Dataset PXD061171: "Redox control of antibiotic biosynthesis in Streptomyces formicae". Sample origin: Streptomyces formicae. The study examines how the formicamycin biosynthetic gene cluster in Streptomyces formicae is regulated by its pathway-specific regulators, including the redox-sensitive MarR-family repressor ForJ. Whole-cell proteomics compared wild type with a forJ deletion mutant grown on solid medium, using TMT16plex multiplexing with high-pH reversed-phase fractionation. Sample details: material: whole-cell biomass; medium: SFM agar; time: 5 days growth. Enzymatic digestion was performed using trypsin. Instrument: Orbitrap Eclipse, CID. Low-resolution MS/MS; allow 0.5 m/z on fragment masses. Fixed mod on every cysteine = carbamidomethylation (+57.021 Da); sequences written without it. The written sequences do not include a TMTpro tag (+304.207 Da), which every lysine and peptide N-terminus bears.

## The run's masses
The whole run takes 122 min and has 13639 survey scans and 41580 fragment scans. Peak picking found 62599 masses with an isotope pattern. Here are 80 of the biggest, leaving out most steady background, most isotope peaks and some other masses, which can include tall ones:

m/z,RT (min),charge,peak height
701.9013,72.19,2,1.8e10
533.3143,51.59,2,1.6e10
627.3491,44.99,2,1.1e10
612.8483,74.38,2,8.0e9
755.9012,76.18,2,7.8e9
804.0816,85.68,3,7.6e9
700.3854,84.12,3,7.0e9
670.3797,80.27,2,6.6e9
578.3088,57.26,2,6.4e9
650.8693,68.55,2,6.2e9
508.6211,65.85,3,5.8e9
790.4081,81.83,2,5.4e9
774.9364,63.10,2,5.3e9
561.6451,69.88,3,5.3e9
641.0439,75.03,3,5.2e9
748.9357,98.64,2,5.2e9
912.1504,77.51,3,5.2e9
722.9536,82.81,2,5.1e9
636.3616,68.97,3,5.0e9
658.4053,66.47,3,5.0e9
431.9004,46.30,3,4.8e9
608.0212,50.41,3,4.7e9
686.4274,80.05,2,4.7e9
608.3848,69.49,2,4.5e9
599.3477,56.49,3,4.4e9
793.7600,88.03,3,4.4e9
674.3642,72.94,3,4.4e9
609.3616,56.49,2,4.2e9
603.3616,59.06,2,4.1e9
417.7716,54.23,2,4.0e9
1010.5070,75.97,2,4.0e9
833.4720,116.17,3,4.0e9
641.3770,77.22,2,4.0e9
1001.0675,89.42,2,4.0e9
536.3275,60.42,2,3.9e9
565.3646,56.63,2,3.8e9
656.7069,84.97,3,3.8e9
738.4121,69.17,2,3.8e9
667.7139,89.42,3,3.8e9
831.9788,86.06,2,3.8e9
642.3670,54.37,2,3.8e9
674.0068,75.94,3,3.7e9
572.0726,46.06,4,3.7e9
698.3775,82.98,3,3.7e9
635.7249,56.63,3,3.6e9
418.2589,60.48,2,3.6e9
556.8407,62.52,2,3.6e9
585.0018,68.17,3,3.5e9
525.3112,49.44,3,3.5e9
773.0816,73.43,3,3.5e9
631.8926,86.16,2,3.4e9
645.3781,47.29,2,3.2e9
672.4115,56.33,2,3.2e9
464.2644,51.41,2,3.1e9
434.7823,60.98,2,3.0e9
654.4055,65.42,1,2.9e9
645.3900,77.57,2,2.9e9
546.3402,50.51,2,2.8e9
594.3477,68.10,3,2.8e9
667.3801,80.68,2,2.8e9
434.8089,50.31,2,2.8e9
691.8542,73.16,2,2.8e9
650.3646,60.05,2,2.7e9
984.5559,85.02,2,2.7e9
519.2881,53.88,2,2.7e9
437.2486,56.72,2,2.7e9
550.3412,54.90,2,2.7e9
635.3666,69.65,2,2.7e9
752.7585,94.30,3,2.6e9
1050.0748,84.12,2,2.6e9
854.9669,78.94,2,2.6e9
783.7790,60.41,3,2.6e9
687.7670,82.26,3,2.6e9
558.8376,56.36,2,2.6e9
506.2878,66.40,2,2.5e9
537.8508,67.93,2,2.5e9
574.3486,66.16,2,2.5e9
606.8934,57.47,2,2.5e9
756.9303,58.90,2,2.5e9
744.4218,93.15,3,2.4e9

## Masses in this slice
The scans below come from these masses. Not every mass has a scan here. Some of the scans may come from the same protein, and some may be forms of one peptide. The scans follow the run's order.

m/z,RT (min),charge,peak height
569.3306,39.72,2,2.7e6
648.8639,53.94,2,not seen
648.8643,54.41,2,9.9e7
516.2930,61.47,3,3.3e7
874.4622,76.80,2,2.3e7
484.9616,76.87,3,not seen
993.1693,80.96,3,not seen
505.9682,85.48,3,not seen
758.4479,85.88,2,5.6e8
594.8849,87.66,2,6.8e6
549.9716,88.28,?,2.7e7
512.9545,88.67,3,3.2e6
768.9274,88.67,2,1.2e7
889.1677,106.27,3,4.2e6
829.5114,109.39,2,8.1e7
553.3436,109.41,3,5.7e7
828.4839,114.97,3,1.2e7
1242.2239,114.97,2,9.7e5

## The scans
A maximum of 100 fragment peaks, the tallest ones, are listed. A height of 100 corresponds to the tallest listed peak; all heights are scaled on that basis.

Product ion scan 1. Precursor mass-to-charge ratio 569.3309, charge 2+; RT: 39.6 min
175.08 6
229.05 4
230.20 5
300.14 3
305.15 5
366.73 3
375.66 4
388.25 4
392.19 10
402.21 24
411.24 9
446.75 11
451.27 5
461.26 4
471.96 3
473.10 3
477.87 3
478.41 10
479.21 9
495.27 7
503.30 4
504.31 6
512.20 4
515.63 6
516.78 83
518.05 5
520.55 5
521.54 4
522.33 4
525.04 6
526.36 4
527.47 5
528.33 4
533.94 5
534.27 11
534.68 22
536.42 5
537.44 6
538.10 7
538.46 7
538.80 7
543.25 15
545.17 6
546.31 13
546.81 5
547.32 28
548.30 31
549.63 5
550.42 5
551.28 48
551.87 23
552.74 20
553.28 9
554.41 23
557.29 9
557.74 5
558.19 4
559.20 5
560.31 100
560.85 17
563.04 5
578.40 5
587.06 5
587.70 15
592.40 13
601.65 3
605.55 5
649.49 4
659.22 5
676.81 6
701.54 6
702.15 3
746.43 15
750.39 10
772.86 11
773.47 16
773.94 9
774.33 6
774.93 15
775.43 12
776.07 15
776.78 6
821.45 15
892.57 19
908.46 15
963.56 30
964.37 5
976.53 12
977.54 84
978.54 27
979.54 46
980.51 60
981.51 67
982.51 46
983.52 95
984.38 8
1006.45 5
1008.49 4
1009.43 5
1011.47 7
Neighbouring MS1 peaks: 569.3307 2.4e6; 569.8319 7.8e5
Interpretation: SSLGTAAAR
Confidence: strong
Ion assignments: 560.31 [parent-H2O++], 963.56 [b8], 892.57 [b7], 821.45 [b6], 746.43 [y8], 546.31 [y6], 592.40 [b3], 750.39 [b5], 392.19 [b1], 175.08 [y1], 964.37 [b8 isotope], 451.27 [a2], 388.25 [y4], 649.49 [b4], 461.26 [b2-H2O], 300.14 [y3-NH3]

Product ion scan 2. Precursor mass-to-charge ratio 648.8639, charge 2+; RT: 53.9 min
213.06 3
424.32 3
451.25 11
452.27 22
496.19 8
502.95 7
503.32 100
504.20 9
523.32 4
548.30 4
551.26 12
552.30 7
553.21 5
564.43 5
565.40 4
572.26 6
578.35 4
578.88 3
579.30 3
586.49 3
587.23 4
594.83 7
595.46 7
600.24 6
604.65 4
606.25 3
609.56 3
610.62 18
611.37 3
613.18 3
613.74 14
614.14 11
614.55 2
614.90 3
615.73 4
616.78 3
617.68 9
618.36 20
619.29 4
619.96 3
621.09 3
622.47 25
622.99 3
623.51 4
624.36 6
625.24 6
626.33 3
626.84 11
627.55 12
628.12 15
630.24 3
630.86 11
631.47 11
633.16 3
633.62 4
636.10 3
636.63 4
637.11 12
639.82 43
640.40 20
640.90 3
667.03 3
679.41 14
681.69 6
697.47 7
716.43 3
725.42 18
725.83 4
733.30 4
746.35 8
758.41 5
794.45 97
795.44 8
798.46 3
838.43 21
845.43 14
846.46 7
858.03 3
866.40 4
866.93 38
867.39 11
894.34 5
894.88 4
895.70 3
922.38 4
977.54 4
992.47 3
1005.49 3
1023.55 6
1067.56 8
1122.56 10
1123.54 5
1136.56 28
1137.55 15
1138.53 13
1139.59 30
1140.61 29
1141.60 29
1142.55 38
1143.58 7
Interpretation: FVQDGATVR
Confidence: very strong
Ion assignments: 503.32 [y5], 794.45 [b4], 639.82 [parent-H2O++], 452.27 [b1], 618.36 [y6], 845.43 [y8], 679.41 [b3], 551.26 [b2], 1122.56 [b8], 504.20 [y5 isotope], 795.44 [b4 isotope], 746.35 [y7], 846.46 [y8 isotope], 600.24 [y6-H2O], 1023.55 [b7], 1123.54 [b8 isotope], 619.29 [y6 isotope], 523.32 [a2], 424.32 [a1], 1005.49 [b7-H2O]

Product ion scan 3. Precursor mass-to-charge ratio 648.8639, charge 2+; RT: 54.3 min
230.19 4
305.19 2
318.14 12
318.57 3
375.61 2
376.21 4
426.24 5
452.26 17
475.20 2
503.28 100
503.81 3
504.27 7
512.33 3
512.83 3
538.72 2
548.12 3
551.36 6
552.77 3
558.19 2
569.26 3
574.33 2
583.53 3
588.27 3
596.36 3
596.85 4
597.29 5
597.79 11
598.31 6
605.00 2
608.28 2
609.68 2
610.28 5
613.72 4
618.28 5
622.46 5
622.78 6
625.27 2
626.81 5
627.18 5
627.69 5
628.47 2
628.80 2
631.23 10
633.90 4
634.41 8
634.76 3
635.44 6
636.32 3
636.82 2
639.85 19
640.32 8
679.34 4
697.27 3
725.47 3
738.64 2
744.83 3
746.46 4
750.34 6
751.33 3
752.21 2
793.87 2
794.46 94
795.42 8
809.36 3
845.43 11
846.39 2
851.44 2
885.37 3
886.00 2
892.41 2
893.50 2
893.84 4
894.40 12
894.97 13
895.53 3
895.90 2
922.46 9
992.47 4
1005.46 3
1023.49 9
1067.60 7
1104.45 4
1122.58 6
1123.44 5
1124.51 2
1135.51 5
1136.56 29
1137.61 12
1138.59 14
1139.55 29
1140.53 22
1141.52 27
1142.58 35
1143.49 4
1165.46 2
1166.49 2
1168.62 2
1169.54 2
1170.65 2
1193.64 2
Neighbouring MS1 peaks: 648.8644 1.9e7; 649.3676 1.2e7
Same precursor as scan 2 and at about the same time. Recurring here: scan 2's b3, b4, b7, b8, y5, y6, y7 and y8.
Interpretation: FVQDGATVR
Confidence: very strong
Ion assignments: 503.28 [y5], 794.46 [b4], 639.85 [parent-H2O++], 452.26 [b1], 845.43 [y8], 922.46 [b6], 1023.49 [b7], 795.42 [b4 isotope], 551.36 [b2], 1122.58 [b8], 618.28 [y6], 1123.44 [b8 isotope], 746.46 [y7], 679.34 [b3], 1005.46 [b7-H2O], 846.39 [y8 isotope], 851.44 [b5]

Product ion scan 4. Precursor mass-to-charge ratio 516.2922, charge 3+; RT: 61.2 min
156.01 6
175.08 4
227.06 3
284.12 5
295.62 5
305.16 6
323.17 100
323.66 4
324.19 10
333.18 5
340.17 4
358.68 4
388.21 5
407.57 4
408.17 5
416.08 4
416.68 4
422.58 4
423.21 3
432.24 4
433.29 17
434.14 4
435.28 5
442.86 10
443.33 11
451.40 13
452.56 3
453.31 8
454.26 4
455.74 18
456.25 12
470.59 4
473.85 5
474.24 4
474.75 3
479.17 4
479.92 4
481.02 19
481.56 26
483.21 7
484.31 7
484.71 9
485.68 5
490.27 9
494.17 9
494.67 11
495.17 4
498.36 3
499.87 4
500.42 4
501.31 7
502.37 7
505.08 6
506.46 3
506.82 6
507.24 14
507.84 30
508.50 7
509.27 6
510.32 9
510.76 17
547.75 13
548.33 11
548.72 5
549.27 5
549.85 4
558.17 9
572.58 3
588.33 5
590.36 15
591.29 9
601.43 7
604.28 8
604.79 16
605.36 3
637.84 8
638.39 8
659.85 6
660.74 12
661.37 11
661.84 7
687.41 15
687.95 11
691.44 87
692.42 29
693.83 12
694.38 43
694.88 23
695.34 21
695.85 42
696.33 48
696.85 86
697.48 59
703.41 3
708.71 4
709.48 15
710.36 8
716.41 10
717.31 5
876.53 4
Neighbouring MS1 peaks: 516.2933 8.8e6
Interpretation: GAPADQLHLIAH
Confidence: very strong
Ion assignments: 696.85 [b11++], 433.29 [b2], 604.79 [b9++], 590.36 [y5], 687.41 [b11-H2O++], 547.75 [b8++], 660.74 [b10++], 716.41 [b5], 510.32 [parent-H2O+++], 558.17 [y10++], 453.31 [y4], 601.43 [b4], 502.37 [a3], 156.01 [y1], 717.31 [b5 isotope], 340.17 [y3], 434.14 [b2 isotope], 703.41 [y6]

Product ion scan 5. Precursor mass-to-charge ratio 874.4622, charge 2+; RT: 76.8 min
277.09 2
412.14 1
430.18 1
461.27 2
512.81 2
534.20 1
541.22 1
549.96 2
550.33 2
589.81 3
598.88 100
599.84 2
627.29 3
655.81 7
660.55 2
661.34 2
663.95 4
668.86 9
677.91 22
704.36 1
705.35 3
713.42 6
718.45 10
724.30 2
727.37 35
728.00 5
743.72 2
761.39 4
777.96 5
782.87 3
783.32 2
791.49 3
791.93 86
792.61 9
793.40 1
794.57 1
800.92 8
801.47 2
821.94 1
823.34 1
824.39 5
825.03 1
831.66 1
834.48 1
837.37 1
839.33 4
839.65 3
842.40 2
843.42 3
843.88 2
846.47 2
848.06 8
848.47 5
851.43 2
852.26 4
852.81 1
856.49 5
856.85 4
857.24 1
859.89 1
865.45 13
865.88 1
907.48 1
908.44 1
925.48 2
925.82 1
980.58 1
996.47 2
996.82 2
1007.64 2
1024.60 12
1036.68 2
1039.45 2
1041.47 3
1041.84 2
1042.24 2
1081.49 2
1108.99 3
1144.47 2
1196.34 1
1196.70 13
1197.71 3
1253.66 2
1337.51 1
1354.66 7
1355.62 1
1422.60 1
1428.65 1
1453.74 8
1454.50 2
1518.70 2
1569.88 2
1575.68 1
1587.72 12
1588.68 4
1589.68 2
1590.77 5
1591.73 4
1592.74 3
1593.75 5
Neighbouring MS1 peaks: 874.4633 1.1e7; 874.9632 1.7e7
Interpretation: RLSYTVGDGTVEF
Confidence: very strong
Ion assignments: 598.88 [b8++], 791.93 [b12++], 727.37 [b11++], 677.91 [b10++], 865.45 [parent-H2O++], 1196.70 [b8], 1024.60 [b6], 718.45 [b11-H2O++], 668.86 [b10-H2O++], 1453.74 [b11], 1354.66 [b10], 824.39 [b4], 1197.71 [b8 isotope], 627.29 [b9++], 277.09 [y2-H2O], 724.30 [y7], 1081.49 [b7], 661.34 [b3], 925.48 [b5], 1355.62 [b10 isotope]

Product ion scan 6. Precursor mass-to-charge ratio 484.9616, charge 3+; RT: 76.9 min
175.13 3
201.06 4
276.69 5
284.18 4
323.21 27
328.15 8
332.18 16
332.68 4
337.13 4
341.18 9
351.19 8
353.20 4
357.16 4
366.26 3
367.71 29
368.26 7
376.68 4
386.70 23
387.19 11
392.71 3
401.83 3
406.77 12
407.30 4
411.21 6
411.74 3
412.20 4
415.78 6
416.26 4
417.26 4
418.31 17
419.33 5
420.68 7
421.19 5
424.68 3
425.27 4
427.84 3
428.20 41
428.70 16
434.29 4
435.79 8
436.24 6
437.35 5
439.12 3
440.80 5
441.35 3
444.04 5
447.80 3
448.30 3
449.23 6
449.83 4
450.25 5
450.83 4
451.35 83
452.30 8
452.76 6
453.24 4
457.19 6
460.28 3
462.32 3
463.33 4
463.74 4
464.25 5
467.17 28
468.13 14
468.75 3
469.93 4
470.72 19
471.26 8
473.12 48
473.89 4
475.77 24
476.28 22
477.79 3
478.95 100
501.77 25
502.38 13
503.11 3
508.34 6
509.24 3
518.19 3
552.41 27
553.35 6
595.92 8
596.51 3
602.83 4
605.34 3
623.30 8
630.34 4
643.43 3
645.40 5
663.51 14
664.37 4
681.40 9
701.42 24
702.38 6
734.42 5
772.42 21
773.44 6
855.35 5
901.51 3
Interpretation: LPWAETK
Confidence: very strong
Ion assignments: 478.95 [parent-H2O+++], 451.35 [y1], 367.71 [y4-H2O++], 552.41 [y2], 501.77 [b6++], 701.42 [b3], 386.70 [b4++], 772.42 [b4], 418.31 [b1], 341.18 [y3++], 681.40 [y3], 351.19 [b3++], 452.30 [y1 isotope], 553.35 [y2 isotope], 702.38 [b3 isotope], 773.44 [b4 isotope], 419.33 [b1 isotope], 901.51 [b5]

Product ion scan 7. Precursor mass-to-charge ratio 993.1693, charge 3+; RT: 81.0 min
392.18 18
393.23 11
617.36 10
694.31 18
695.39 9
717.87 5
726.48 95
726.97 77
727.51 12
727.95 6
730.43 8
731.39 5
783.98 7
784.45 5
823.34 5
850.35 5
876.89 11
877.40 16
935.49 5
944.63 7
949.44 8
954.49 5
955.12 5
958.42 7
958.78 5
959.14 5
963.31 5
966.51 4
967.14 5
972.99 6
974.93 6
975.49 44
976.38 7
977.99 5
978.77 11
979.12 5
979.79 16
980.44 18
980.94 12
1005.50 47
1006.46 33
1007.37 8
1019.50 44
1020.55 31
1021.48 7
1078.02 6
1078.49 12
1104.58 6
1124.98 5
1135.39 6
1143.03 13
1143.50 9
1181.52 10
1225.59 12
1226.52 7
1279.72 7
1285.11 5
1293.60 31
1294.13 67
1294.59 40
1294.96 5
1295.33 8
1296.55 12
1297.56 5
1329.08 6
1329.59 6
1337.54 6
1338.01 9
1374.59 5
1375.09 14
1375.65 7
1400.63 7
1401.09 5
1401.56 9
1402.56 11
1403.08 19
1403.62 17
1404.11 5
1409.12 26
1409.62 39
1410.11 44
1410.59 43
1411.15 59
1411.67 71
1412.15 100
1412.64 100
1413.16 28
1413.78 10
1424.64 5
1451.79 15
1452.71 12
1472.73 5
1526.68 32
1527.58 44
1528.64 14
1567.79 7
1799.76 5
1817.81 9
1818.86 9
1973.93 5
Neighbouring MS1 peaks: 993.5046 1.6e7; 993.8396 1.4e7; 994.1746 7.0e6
Interpretation: SPQLCDGYWDKPVETAEAFR
Confidence: very strong
Ion assignments: 726.48 [y10++], 1411.67 [b9], 1294.13 [y19++], 1005.50 [b6], 1019.50 [y9], 1006.46 [b6 isotope], 1526.68 [b10], 1020.55 [y9 isotope], 392.18 [b1], 694.31 [y6], 980.44 [b11++], 877.40 [y12++], 1451.79 [y10], 1143.03 [b14++], 1452.71 [y10 isotope], 1078.49 [b13++], 1225.59 [b8], 393.23 [y3], 1402.56 [b19++], 617.36 [b3], 1181.52 [y17++], 695.39 [y6 isotope], 730.43 [b4], 949.44 [y13-H2O++], 783.98 [y11++], 958.42 [y13++], 1226.52 [b8 isotope], 823.34 [y7], 1124.98 [y16++], 731.39 [b4 isotope], 977.99 [y14-H2O++]

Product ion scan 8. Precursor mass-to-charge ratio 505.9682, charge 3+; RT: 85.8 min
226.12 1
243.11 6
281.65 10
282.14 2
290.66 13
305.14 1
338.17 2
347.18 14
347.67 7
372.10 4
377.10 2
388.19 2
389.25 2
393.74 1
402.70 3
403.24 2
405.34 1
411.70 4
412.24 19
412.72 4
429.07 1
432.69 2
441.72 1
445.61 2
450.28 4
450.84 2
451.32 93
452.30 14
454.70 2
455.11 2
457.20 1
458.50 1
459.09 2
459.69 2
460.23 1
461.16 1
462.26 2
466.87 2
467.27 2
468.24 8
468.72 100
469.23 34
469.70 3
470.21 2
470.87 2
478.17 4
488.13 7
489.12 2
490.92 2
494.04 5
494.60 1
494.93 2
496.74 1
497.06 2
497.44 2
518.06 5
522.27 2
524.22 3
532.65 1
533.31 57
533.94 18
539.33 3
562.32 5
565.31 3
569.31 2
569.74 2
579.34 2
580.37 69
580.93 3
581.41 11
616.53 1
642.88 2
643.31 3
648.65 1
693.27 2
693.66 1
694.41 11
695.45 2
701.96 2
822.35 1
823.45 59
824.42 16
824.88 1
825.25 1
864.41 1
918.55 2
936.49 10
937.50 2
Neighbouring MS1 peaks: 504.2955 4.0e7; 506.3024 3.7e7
Interpretation: FLEELEK
Confidence: very strong
Ion assignments: 468.72 [b5++], 451.32 [y1], 580.37 [y2], 823.45 [b4], 533.31 [b6++ or y6++], 824.42 [b4 isotope], 347.18 [y3++], 290.66 [y2++], 694.41 [b3], 936.49 [b5], 562.32 [y2-H2O], 411.70 [y4++], 565.31 [b2], 695.45 [b3 isotope], 937.50 [b5 isotope], 918.55 [b5-H2O]

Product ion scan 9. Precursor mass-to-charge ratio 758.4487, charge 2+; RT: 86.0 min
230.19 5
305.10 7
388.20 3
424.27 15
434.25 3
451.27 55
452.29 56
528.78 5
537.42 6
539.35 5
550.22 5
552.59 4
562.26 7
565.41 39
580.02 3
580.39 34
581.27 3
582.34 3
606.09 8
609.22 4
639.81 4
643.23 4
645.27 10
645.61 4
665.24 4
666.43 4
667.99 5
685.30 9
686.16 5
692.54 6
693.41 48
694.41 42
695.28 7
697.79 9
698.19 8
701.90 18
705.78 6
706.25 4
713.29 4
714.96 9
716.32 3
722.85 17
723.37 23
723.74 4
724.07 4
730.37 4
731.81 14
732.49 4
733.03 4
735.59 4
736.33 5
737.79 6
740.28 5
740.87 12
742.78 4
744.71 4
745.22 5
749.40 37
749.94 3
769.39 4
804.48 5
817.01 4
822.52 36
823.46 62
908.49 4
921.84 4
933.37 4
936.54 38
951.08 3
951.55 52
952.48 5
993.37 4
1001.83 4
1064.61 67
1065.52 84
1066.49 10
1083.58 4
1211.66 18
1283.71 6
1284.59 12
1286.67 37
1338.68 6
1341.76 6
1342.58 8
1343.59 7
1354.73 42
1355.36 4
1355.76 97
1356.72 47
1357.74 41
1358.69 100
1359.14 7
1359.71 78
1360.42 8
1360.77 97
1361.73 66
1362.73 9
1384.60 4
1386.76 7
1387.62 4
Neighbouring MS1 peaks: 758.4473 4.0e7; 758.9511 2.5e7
The same neutral mass as scan 8, in a different charge state and at about the same time. The peaks in common include scan 8's b2, b4, b5, y1 and y2.
Interpretation: FLEELEK
Confidence: very strong
Ion assignments: 1065.52 [b6], 1064.61 [y6], 823.46 [b4], 452.29 [b1], 451.27 [y1], 951.55 [y5], 693.41 [y3], 565.41 [b2], 936.54 [b5], 749.40 [parent-H2O++], 822.52 [y4], 580.39 [y2], 424.27 [a1], 1066.49 [b6 isotope], 562.26 [y2-H2O], 537.42 [a2], 804.48 [y4-H2O], 952.48 [y5 isotope], 581.27 [y2 isotope]

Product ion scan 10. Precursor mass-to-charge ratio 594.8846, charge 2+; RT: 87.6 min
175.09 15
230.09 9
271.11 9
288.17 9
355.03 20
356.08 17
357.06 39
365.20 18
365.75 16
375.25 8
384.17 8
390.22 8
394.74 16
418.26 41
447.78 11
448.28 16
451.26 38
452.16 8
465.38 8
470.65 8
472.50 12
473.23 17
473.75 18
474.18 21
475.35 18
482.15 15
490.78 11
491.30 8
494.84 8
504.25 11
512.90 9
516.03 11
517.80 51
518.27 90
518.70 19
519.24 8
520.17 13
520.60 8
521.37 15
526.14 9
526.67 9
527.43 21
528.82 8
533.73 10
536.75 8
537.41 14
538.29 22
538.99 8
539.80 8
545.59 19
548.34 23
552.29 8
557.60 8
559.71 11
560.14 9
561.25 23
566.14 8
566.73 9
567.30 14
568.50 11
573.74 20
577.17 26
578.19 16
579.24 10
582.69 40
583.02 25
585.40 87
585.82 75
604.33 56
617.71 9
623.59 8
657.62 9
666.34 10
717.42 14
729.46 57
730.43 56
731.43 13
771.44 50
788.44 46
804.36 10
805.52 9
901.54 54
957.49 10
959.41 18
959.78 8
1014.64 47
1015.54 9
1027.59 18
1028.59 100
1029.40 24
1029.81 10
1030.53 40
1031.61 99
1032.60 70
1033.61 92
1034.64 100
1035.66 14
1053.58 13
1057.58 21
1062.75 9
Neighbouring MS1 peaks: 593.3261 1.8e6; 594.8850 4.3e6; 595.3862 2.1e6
Interpretation: LGELALLR
Confidence: very strong
Ion assignments: 585.40 [y5], 585.82 [parent-H2O++], 604.33 [b3], 901.54 [b6], 771.44 [y7], 1014.64 [b7], 788.44 [b5], 418.26 [b1], 175.09 [y1], 717.42 [b4], 288.17 [y2], 271.11 [y2-NH3], 1015.54 [b7 isotope], 384.17 [y3-NH3], 390.22 [a1]

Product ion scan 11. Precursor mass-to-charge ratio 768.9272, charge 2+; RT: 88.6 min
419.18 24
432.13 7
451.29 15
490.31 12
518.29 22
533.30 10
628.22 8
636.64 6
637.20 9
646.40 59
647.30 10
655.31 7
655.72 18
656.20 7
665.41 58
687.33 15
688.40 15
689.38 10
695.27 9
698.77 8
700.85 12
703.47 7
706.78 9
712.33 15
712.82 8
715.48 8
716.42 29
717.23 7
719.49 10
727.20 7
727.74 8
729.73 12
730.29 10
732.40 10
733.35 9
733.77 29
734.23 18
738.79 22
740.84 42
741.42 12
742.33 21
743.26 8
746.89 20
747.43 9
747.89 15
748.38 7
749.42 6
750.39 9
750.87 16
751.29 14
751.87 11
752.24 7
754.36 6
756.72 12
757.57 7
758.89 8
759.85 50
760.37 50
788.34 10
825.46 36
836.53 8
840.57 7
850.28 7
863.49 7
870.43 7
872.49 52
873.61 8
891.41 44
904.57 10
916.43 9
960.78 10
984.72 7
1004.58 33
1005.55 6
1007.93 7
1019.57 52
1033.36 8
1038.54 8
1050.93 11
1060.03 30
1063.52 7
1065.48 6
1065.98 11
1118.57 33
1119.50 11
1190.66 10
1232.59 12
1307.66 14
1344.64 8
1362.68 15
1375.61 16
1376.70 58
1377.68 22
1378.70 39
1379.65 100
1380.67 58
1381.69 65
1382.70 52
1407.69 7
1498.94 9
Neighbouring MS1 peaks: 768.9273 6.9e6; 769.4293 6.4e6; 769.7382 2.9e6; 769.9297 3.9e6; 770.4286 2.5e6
Interpretation: NVFPELWTAR
Confidence: very strong
Ion assignments: 646.40 [y5], 665.41 [b3], 872.49 [y7], 1019.57 [y8], 759.85 [parent-H2O++], 891.41 [b5], 1004.58 [b6], 1118.57 [y9], 419.18 [b1], 518.29 [b2], 1362.68 [b9], 490.31 [a2], 1119.50 [y9 isotope], 533.30 [y4], 1190.66 [b7], 1344.64 [b9-H2O], 863.49 [a5], 1005.55 [b6 isotope]

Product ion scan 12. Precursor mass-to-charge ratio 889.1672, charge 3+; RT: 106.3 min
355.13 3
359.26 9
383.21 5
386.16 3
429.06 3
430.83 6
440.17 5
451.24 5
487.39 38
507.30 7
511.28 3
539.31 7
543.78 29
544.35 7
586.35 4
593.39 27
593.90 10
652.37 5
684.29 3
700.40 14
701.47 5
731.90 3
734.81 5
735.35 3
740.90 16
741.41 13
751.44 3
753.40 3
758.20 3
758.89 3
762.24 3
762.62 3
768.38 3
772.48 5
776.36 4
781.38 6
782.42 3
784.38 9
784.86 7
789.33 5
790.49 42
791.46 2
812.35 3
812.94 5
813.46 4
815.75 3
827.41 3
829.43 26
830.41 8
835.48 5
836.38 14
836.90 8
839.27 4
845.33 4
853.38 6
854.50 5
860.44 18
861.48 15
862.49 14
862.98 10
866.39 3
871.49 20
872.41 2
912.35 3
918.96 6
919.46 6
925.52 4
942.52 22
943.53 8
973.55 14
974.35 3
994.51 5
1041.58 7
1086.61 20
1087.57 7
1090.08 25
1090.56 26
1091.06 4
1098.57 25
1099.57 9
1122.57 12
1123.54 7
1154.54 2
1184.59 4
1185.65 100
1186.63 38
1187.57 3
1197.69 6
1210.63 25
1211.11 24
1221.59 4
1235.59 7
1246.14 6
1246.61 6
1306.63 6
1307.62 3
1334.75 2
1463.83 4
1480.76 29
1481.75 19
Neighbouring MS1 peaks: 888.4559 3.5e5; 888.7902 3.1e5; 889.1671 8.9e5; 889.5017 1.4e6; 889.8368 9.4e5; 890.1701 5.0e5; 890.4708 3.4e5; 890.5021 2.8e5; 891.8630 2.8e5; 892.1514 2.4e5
Interpretation: YYSAAILVPDAVGVLENVQIAR
Confidence: very strong
Ion assignments: 1185.65 [b8], 790.49 [y15++], 487.39 [y4], 1186.63 [b8 isotope], 543.78 [b7++], 1480.76 [y14], 593.39 [b8++], 829.43 [y7], 1210.63 [b20++], 1090.08 [b18++], 1098.57 [y10], 942.52 [y8], 1086.61 [b7], 1481.75 [y14 isotope], 860.44 [b5], 740.90 [y14++], 700.40 [y6], 973.55 [b6], 784.38 [b12++], 359.26 [y3], 943.53 [y8 isotope], 830.41 [y7 isotope], 1087.57 [b7 isotope], 1041.58 [y9], 1246.14 [b21++], 1197.69 [y11], 701.47 [y6 isotope], 812.94 [b13++], 789.33 [b4], 586.35 [y5], 925.52 [y8-NH3], 974.35 [b6 isotope]

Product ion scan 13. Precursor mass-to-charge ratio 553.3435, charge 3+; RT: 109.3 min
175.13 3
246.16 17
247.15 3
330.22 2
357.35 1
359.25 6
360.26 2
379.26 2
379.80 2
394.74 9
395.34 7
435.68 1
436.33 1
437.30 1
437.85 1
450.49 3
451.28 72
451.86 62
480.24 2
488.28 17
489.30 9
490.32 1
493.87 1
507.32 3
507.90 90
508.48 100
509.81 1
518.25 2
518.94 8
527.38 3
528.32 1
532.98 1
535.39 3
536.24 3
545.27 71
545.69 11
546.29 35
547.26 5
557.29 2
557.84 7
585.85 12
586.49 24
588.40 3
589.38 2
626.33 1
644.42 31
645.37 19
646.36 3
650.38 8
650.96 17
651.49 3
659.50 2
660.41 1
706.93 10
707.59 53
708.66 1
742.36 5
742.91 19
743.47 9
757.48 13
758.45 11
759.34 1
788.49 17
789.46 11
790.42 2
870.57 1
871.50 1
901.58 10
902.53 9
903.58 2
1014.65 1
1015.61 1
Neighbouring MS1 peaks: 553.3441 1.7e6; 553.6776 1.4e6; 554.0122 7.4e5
Interpretation: ALVAEIIVGELAR
Confidence: very strong
Ion assignments: 507.90 [b7++], 451.28 [b6++], 545.27 [y5], 644.42 [y6], 742.91 [b12++], 788.49 [b5], 488.28 [y4], 246.16 [y2], 757.48 [y7], 585.85 [b9++ or y11++], 789.46 [b5 isotope], 706.93 [b11++], 901.58 [b6], 394.74 [b5++], 650.38 [b10++], 557.84 [b8++], 359.25 [y3], 588.40 [b3], 175.13 [y1], 659.50 [b4], 360.26 [y3 isotope], 589.38 [b3 isotope], 870.57 [y8], 1014.65 [b7]

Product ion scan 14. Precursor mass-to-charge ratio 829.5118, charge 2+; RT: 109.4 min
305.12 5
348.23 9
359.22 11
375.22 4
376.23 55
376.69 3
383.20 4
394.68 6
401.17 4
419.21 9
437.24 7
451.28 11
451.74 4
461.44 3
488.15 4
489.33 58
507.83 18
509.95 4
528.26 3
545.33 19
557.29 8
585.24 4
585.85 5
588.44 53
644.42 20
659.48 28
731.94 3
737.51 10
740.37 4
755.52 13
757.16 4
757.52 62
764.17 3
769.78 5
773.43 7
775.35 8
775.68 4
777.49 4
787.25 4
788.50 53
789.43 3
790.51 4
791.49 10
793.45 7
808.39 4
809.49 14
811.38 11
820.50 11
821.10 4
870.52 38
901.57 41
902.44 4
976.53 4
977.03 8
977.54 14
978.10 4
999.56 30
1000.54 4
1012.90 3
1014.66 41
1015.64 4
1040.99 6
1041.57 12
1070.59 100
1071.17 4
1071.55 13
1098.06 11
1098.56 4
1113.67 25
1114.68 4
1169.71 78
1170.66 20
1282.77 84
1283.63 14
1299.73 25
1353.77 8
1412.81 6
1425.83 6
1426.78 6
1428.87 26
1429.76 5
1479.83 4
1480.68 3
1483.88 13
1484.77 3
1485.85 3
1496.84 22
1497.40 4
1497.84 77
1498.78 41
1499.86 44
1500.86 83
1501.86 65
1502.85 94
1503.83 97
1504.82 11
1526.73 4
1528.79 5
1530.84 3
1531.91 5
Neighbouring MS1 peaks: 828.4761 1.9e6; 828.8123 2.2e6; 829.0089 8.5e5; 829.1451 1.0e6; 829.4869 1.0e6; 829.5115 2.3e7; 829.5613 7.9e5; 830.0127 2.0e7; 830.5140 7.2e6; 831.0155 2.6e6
Same neutral mass as scan 13, at another charge and at about the same time. Recurring here: that scan's b6, b7, y3, y4, y5, y6, y7 and y8.
Interpretation: ALVAEIIVGELAR
Confidence: very strong
Ion assignments: 1070.59 [y10], 1282.77 [y12], 1169.71 [y11], 757.52 [y7], 489.33 [b2], 376.23 [b1], 588.44 [b3], 788.50 [b5], 901.57 [b6], 1014.66 [b7], 870.52 [y8], 999.56 [y9], 659.48 [b4], 1113.67 [b8], 1299.73 [b10], 644.42 [y6], 545.33 [y5], 1283.63 [y12 isotope], 1483.88 [b12], 359.22 [y3], 820.50 [parent-H2O++], 348.23 [a1], 1412.81 [b11], 740.37 [y7-NH3], 902.44 [b6 isotope], 1015.64 [b7 isotope], 1114.68 [b8 isotope], 1000.54 [y9 isotope], 488.15 [y4], 789.43 [b5 isotope], 528.26 [y5-NH3], 1484.77 [b12 isotope], 461.44 [a2]

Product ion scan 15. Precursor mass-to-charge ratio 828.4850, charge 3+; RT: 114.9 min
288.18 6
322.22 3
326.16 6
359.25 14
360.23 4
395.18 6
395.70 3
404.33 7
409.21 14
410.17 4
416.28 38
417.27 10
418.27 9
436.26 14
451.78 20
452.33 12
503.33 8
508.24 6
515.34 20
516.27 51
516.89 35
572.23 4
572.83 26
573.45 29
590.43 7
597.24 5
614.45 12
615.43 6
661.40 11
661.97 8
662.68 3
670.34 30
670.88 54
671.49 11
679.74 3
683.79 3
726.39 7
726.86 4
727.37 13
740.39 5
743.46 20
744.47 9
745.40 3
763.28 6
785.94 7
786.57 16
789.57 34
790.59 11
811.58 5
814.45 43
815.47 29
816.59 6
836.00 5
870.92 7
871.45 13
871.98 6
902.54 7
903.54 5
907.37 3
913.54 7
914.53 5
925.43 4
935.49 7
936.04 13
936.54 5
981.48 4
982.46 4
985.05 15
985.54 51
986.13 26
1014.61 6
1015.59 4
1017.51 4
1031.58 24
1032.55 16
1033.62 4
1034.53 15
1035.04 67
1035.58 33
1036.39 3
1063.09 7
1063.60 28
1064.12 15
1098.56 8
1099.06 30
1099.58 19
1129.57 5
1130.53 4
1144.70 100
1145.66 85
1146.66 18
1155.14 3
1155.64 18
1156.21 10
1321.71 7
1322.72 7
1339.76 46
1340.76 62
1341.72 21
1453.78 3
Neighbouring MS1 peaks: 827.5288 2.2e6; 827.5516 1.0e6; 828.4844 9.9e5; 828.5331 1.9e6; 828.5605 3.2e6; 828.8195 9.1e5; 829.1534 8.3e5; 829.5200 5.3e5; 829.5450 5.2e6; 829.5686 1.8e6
Interpretation: VVSAQLEIPLDTVAEVVGALR
Confidence: very strong
Ion assignments: 1144.70 [b8], 1145.66 [b8 isotope], 1035.04 [b17++], 670.88 [y13++], 985.54 [b16++], 516.27 [b7++], 1339.76 [y13], 814.45 [y8], 416.28 [y4], 789.57 [b5], 1099.06 [b19++], 815.47 [y8 isotope], 1063.60 [b18++], 572.83 [b8++], 1031.58 [b7], 515.34 [y5], 451.78 [b6++], 743.46 [y7], 1155.64 [b20++], 1032.55 [b7 isotope], 359.25 [y3], 871.45 [b14++], 614.45 [y6], 661.40 [b4], 790.59 [b5 isotope], 417.27 [y4 isotope], 744.47 [y7 isotope], 503.33 [b2], 1322.72 [y13-NH3], 935.49 [b15++], 785.94 [b12++], 902.54 [b6], 913.54 [y9], 404.33 [b1], 1321.71 [y13-H2O], 590.43 [b3], 615.43 [y6 isotope], 288.18 [y2], 1129.57 [y11], 903.54 [b6 isotope], 1130.53 [y11 isotope], 360.23 [y3 isotope]

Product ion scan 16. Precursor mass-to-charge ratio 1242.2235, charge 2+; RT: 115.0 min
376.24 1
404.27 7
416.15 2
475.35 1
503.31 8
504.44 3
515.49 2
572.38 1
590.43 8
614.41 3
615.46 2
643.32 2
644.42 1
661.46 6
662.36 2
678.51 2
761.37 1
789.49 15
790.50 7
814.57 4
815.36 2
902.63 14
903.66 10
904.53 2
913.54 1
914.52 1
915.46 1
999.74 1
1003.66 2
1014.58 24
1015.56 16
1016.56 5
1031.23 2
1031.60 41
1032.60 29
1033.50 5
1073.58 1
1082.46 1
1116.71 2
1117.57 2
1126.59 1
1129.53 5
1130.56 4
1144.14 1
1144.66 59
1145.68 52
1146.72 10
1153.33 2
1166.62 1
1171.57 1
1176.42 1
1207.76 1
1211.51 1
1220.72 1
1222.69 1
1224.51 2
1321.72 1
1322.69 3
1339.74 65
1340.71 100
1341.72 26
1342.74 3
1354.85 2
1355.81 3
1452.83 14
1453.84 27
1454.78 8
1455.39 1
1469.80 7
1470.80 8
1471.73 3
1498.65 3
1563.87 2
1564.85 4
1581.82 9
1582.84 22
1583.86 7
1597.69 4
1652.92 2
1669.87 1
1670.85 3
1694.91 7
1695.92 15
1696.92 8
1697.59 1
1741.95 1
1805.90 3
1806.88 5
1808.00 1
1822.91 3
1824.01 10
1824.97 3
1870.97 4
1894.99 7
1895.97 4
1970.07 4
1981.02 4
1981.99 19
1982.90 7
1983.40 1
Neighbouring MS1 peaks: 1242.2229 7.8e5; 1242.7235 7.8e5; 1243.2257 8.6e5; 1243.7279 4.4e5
Same neutral mass as scan 15, in a different charge state and at about the same time. Shared peaks include scan 15's b7, b8, y4, y6, y8, y9, y11 and y13.
Interpretation: VVSAQLEIPLDTVAEVVGALR
Confidence: very strong
Ion assignments: 1339.74 [y13], 1144.66 [b8], 1145.68 [b8 isotope], 1031.60 [b7], 1032.60 [b7 isotope], 1014.58 [y10 or b7-NH3], 789.49 [b5], 1452.83 [y14], 902.63 [b6], 1581.82 [y15], 590.43 [b3], 503.31 [b2], 404.27 [b1], 1469.80 [b11], 1694.91 [y16], 790.50 [b5 isotope], 661.46 [b4], 1129.53 [y11], 1130.56 [y11 isotope], 814.57 [y8], 1981.02 [y19], 1564.85 [y15-NH3], 1805.90 [y17-NH3], 1322.69 [y13-NH3], 1822.91 [y17], 504.44 [b2 isotope], 614.41 [y6], 416.15 [y4], 1116.71 [a8], 662.36 [b4 isotope], 1354.85 [b10], 913.54 [y9]

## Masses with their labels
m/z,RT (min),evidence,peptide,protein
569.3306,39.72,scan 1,SSLGTAAAR,cAMP-binding proteins-catabolite gene activator and regulatory subunit of cAMP-dependent protein kinase (A0A291Q1T7)
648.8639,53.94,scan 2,FVQDGATVR,cAMP-binding proteins-catabolite gene activator and regulatory subunit of cAMP-dependent protein kinase (A0A291Q1T7)
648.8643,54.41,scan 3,FVQDGATVR,cAMP-binding proteins-catabolite gene activator and regulatory subunit of cAMP-dependent protein kinase (A0A291Q1T7)
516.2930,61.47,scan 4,GAPADQLHLIAH,cAMP-binding proteins-catabolite gene activator and regulatory subunit of cAMP-dependent protein kinase (A0A291Q1T7)
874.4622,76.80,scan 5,RLSYTVGDGTVEF,cAMP-binding proteins-catabolite gene activator and regulatory subunit of cAMP-dependent protein kinase (A0A291Q1T7)
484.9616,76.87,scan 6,LPWAETK,cAMP-binding proteins-catabolite gene activator and regulatory subunit of cAMP-dependent protein kinase (A0A291Q1T7)
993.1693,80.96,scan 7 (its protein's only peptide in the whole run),SPQLCDGYWDKPVETAEAFR,Acetoacetyl-CoA synthetase / Long-chain-fatty-acid--CoA ligase (A0A291QLW5) (rests on one peptide)
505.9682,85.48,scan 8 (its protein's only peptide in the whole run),FLEELEK,Corrinoid adenosyltransferase (A0A291QG72) (rests on one peptide)
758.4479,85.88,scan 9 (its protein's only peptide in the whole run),FLEELEK,Corrinoid adenosyltransferase (A0A291QG72) (rests on one peptide)
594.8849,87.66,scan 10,LGELALLR,cAMP-binding proteins-catabolite gene activator and regulatory subunit of cAMP-dependent protein kinase (A0A291Q1T7)
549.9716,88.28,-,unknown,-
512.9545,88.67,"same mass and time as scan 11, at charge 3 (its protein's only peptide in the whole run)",NVFPELWTAR,kynA (rests on one peptide)
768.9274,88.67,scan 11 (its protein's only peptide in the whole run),NVFPELWTAR,kynA (rests on one peptide)
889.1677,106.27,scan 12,YYSAAILVPDAVGVLENVQIAR,cAMP-binding proteins-catabolite gene activator and regulatory subunit of cAMP-dependent protein kinase (A0A291Q1T7)
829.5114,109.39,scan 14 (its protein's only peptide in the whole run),ALVAEIIVGELAR,HipA-like kinase domain-containing protein (A0A291QJ90) (rests on one peptide)
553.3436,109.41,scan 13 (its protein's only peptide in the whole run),ALVAEIIVGELAR,HipA-like kinase domain-containing protein (A0A291QJ90) (rests on one peptide)
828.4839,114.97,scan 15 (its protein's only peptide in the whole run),VVSAQLEIPLDTVAEVVGALR,rbsK (rests on one peptide)
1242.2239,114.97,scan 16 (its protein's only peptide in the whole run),VVSAQLEIPLDTVAEVVGALR,rbsK (rests on one peptide)

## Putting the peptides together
- Scans 1, 2, 3, 4, 5, 6, 10 and 12: 7 peptides of cAMP-binding proteins-catabolite gene activator and regulatory subunit of cAMP-dependent protein kinase (KY5_0683, A0A291Q1T7). These scans cover residues 17-25, 49-55, 64-84, 90-97, 127-138 and 446-467 of its 470 residues.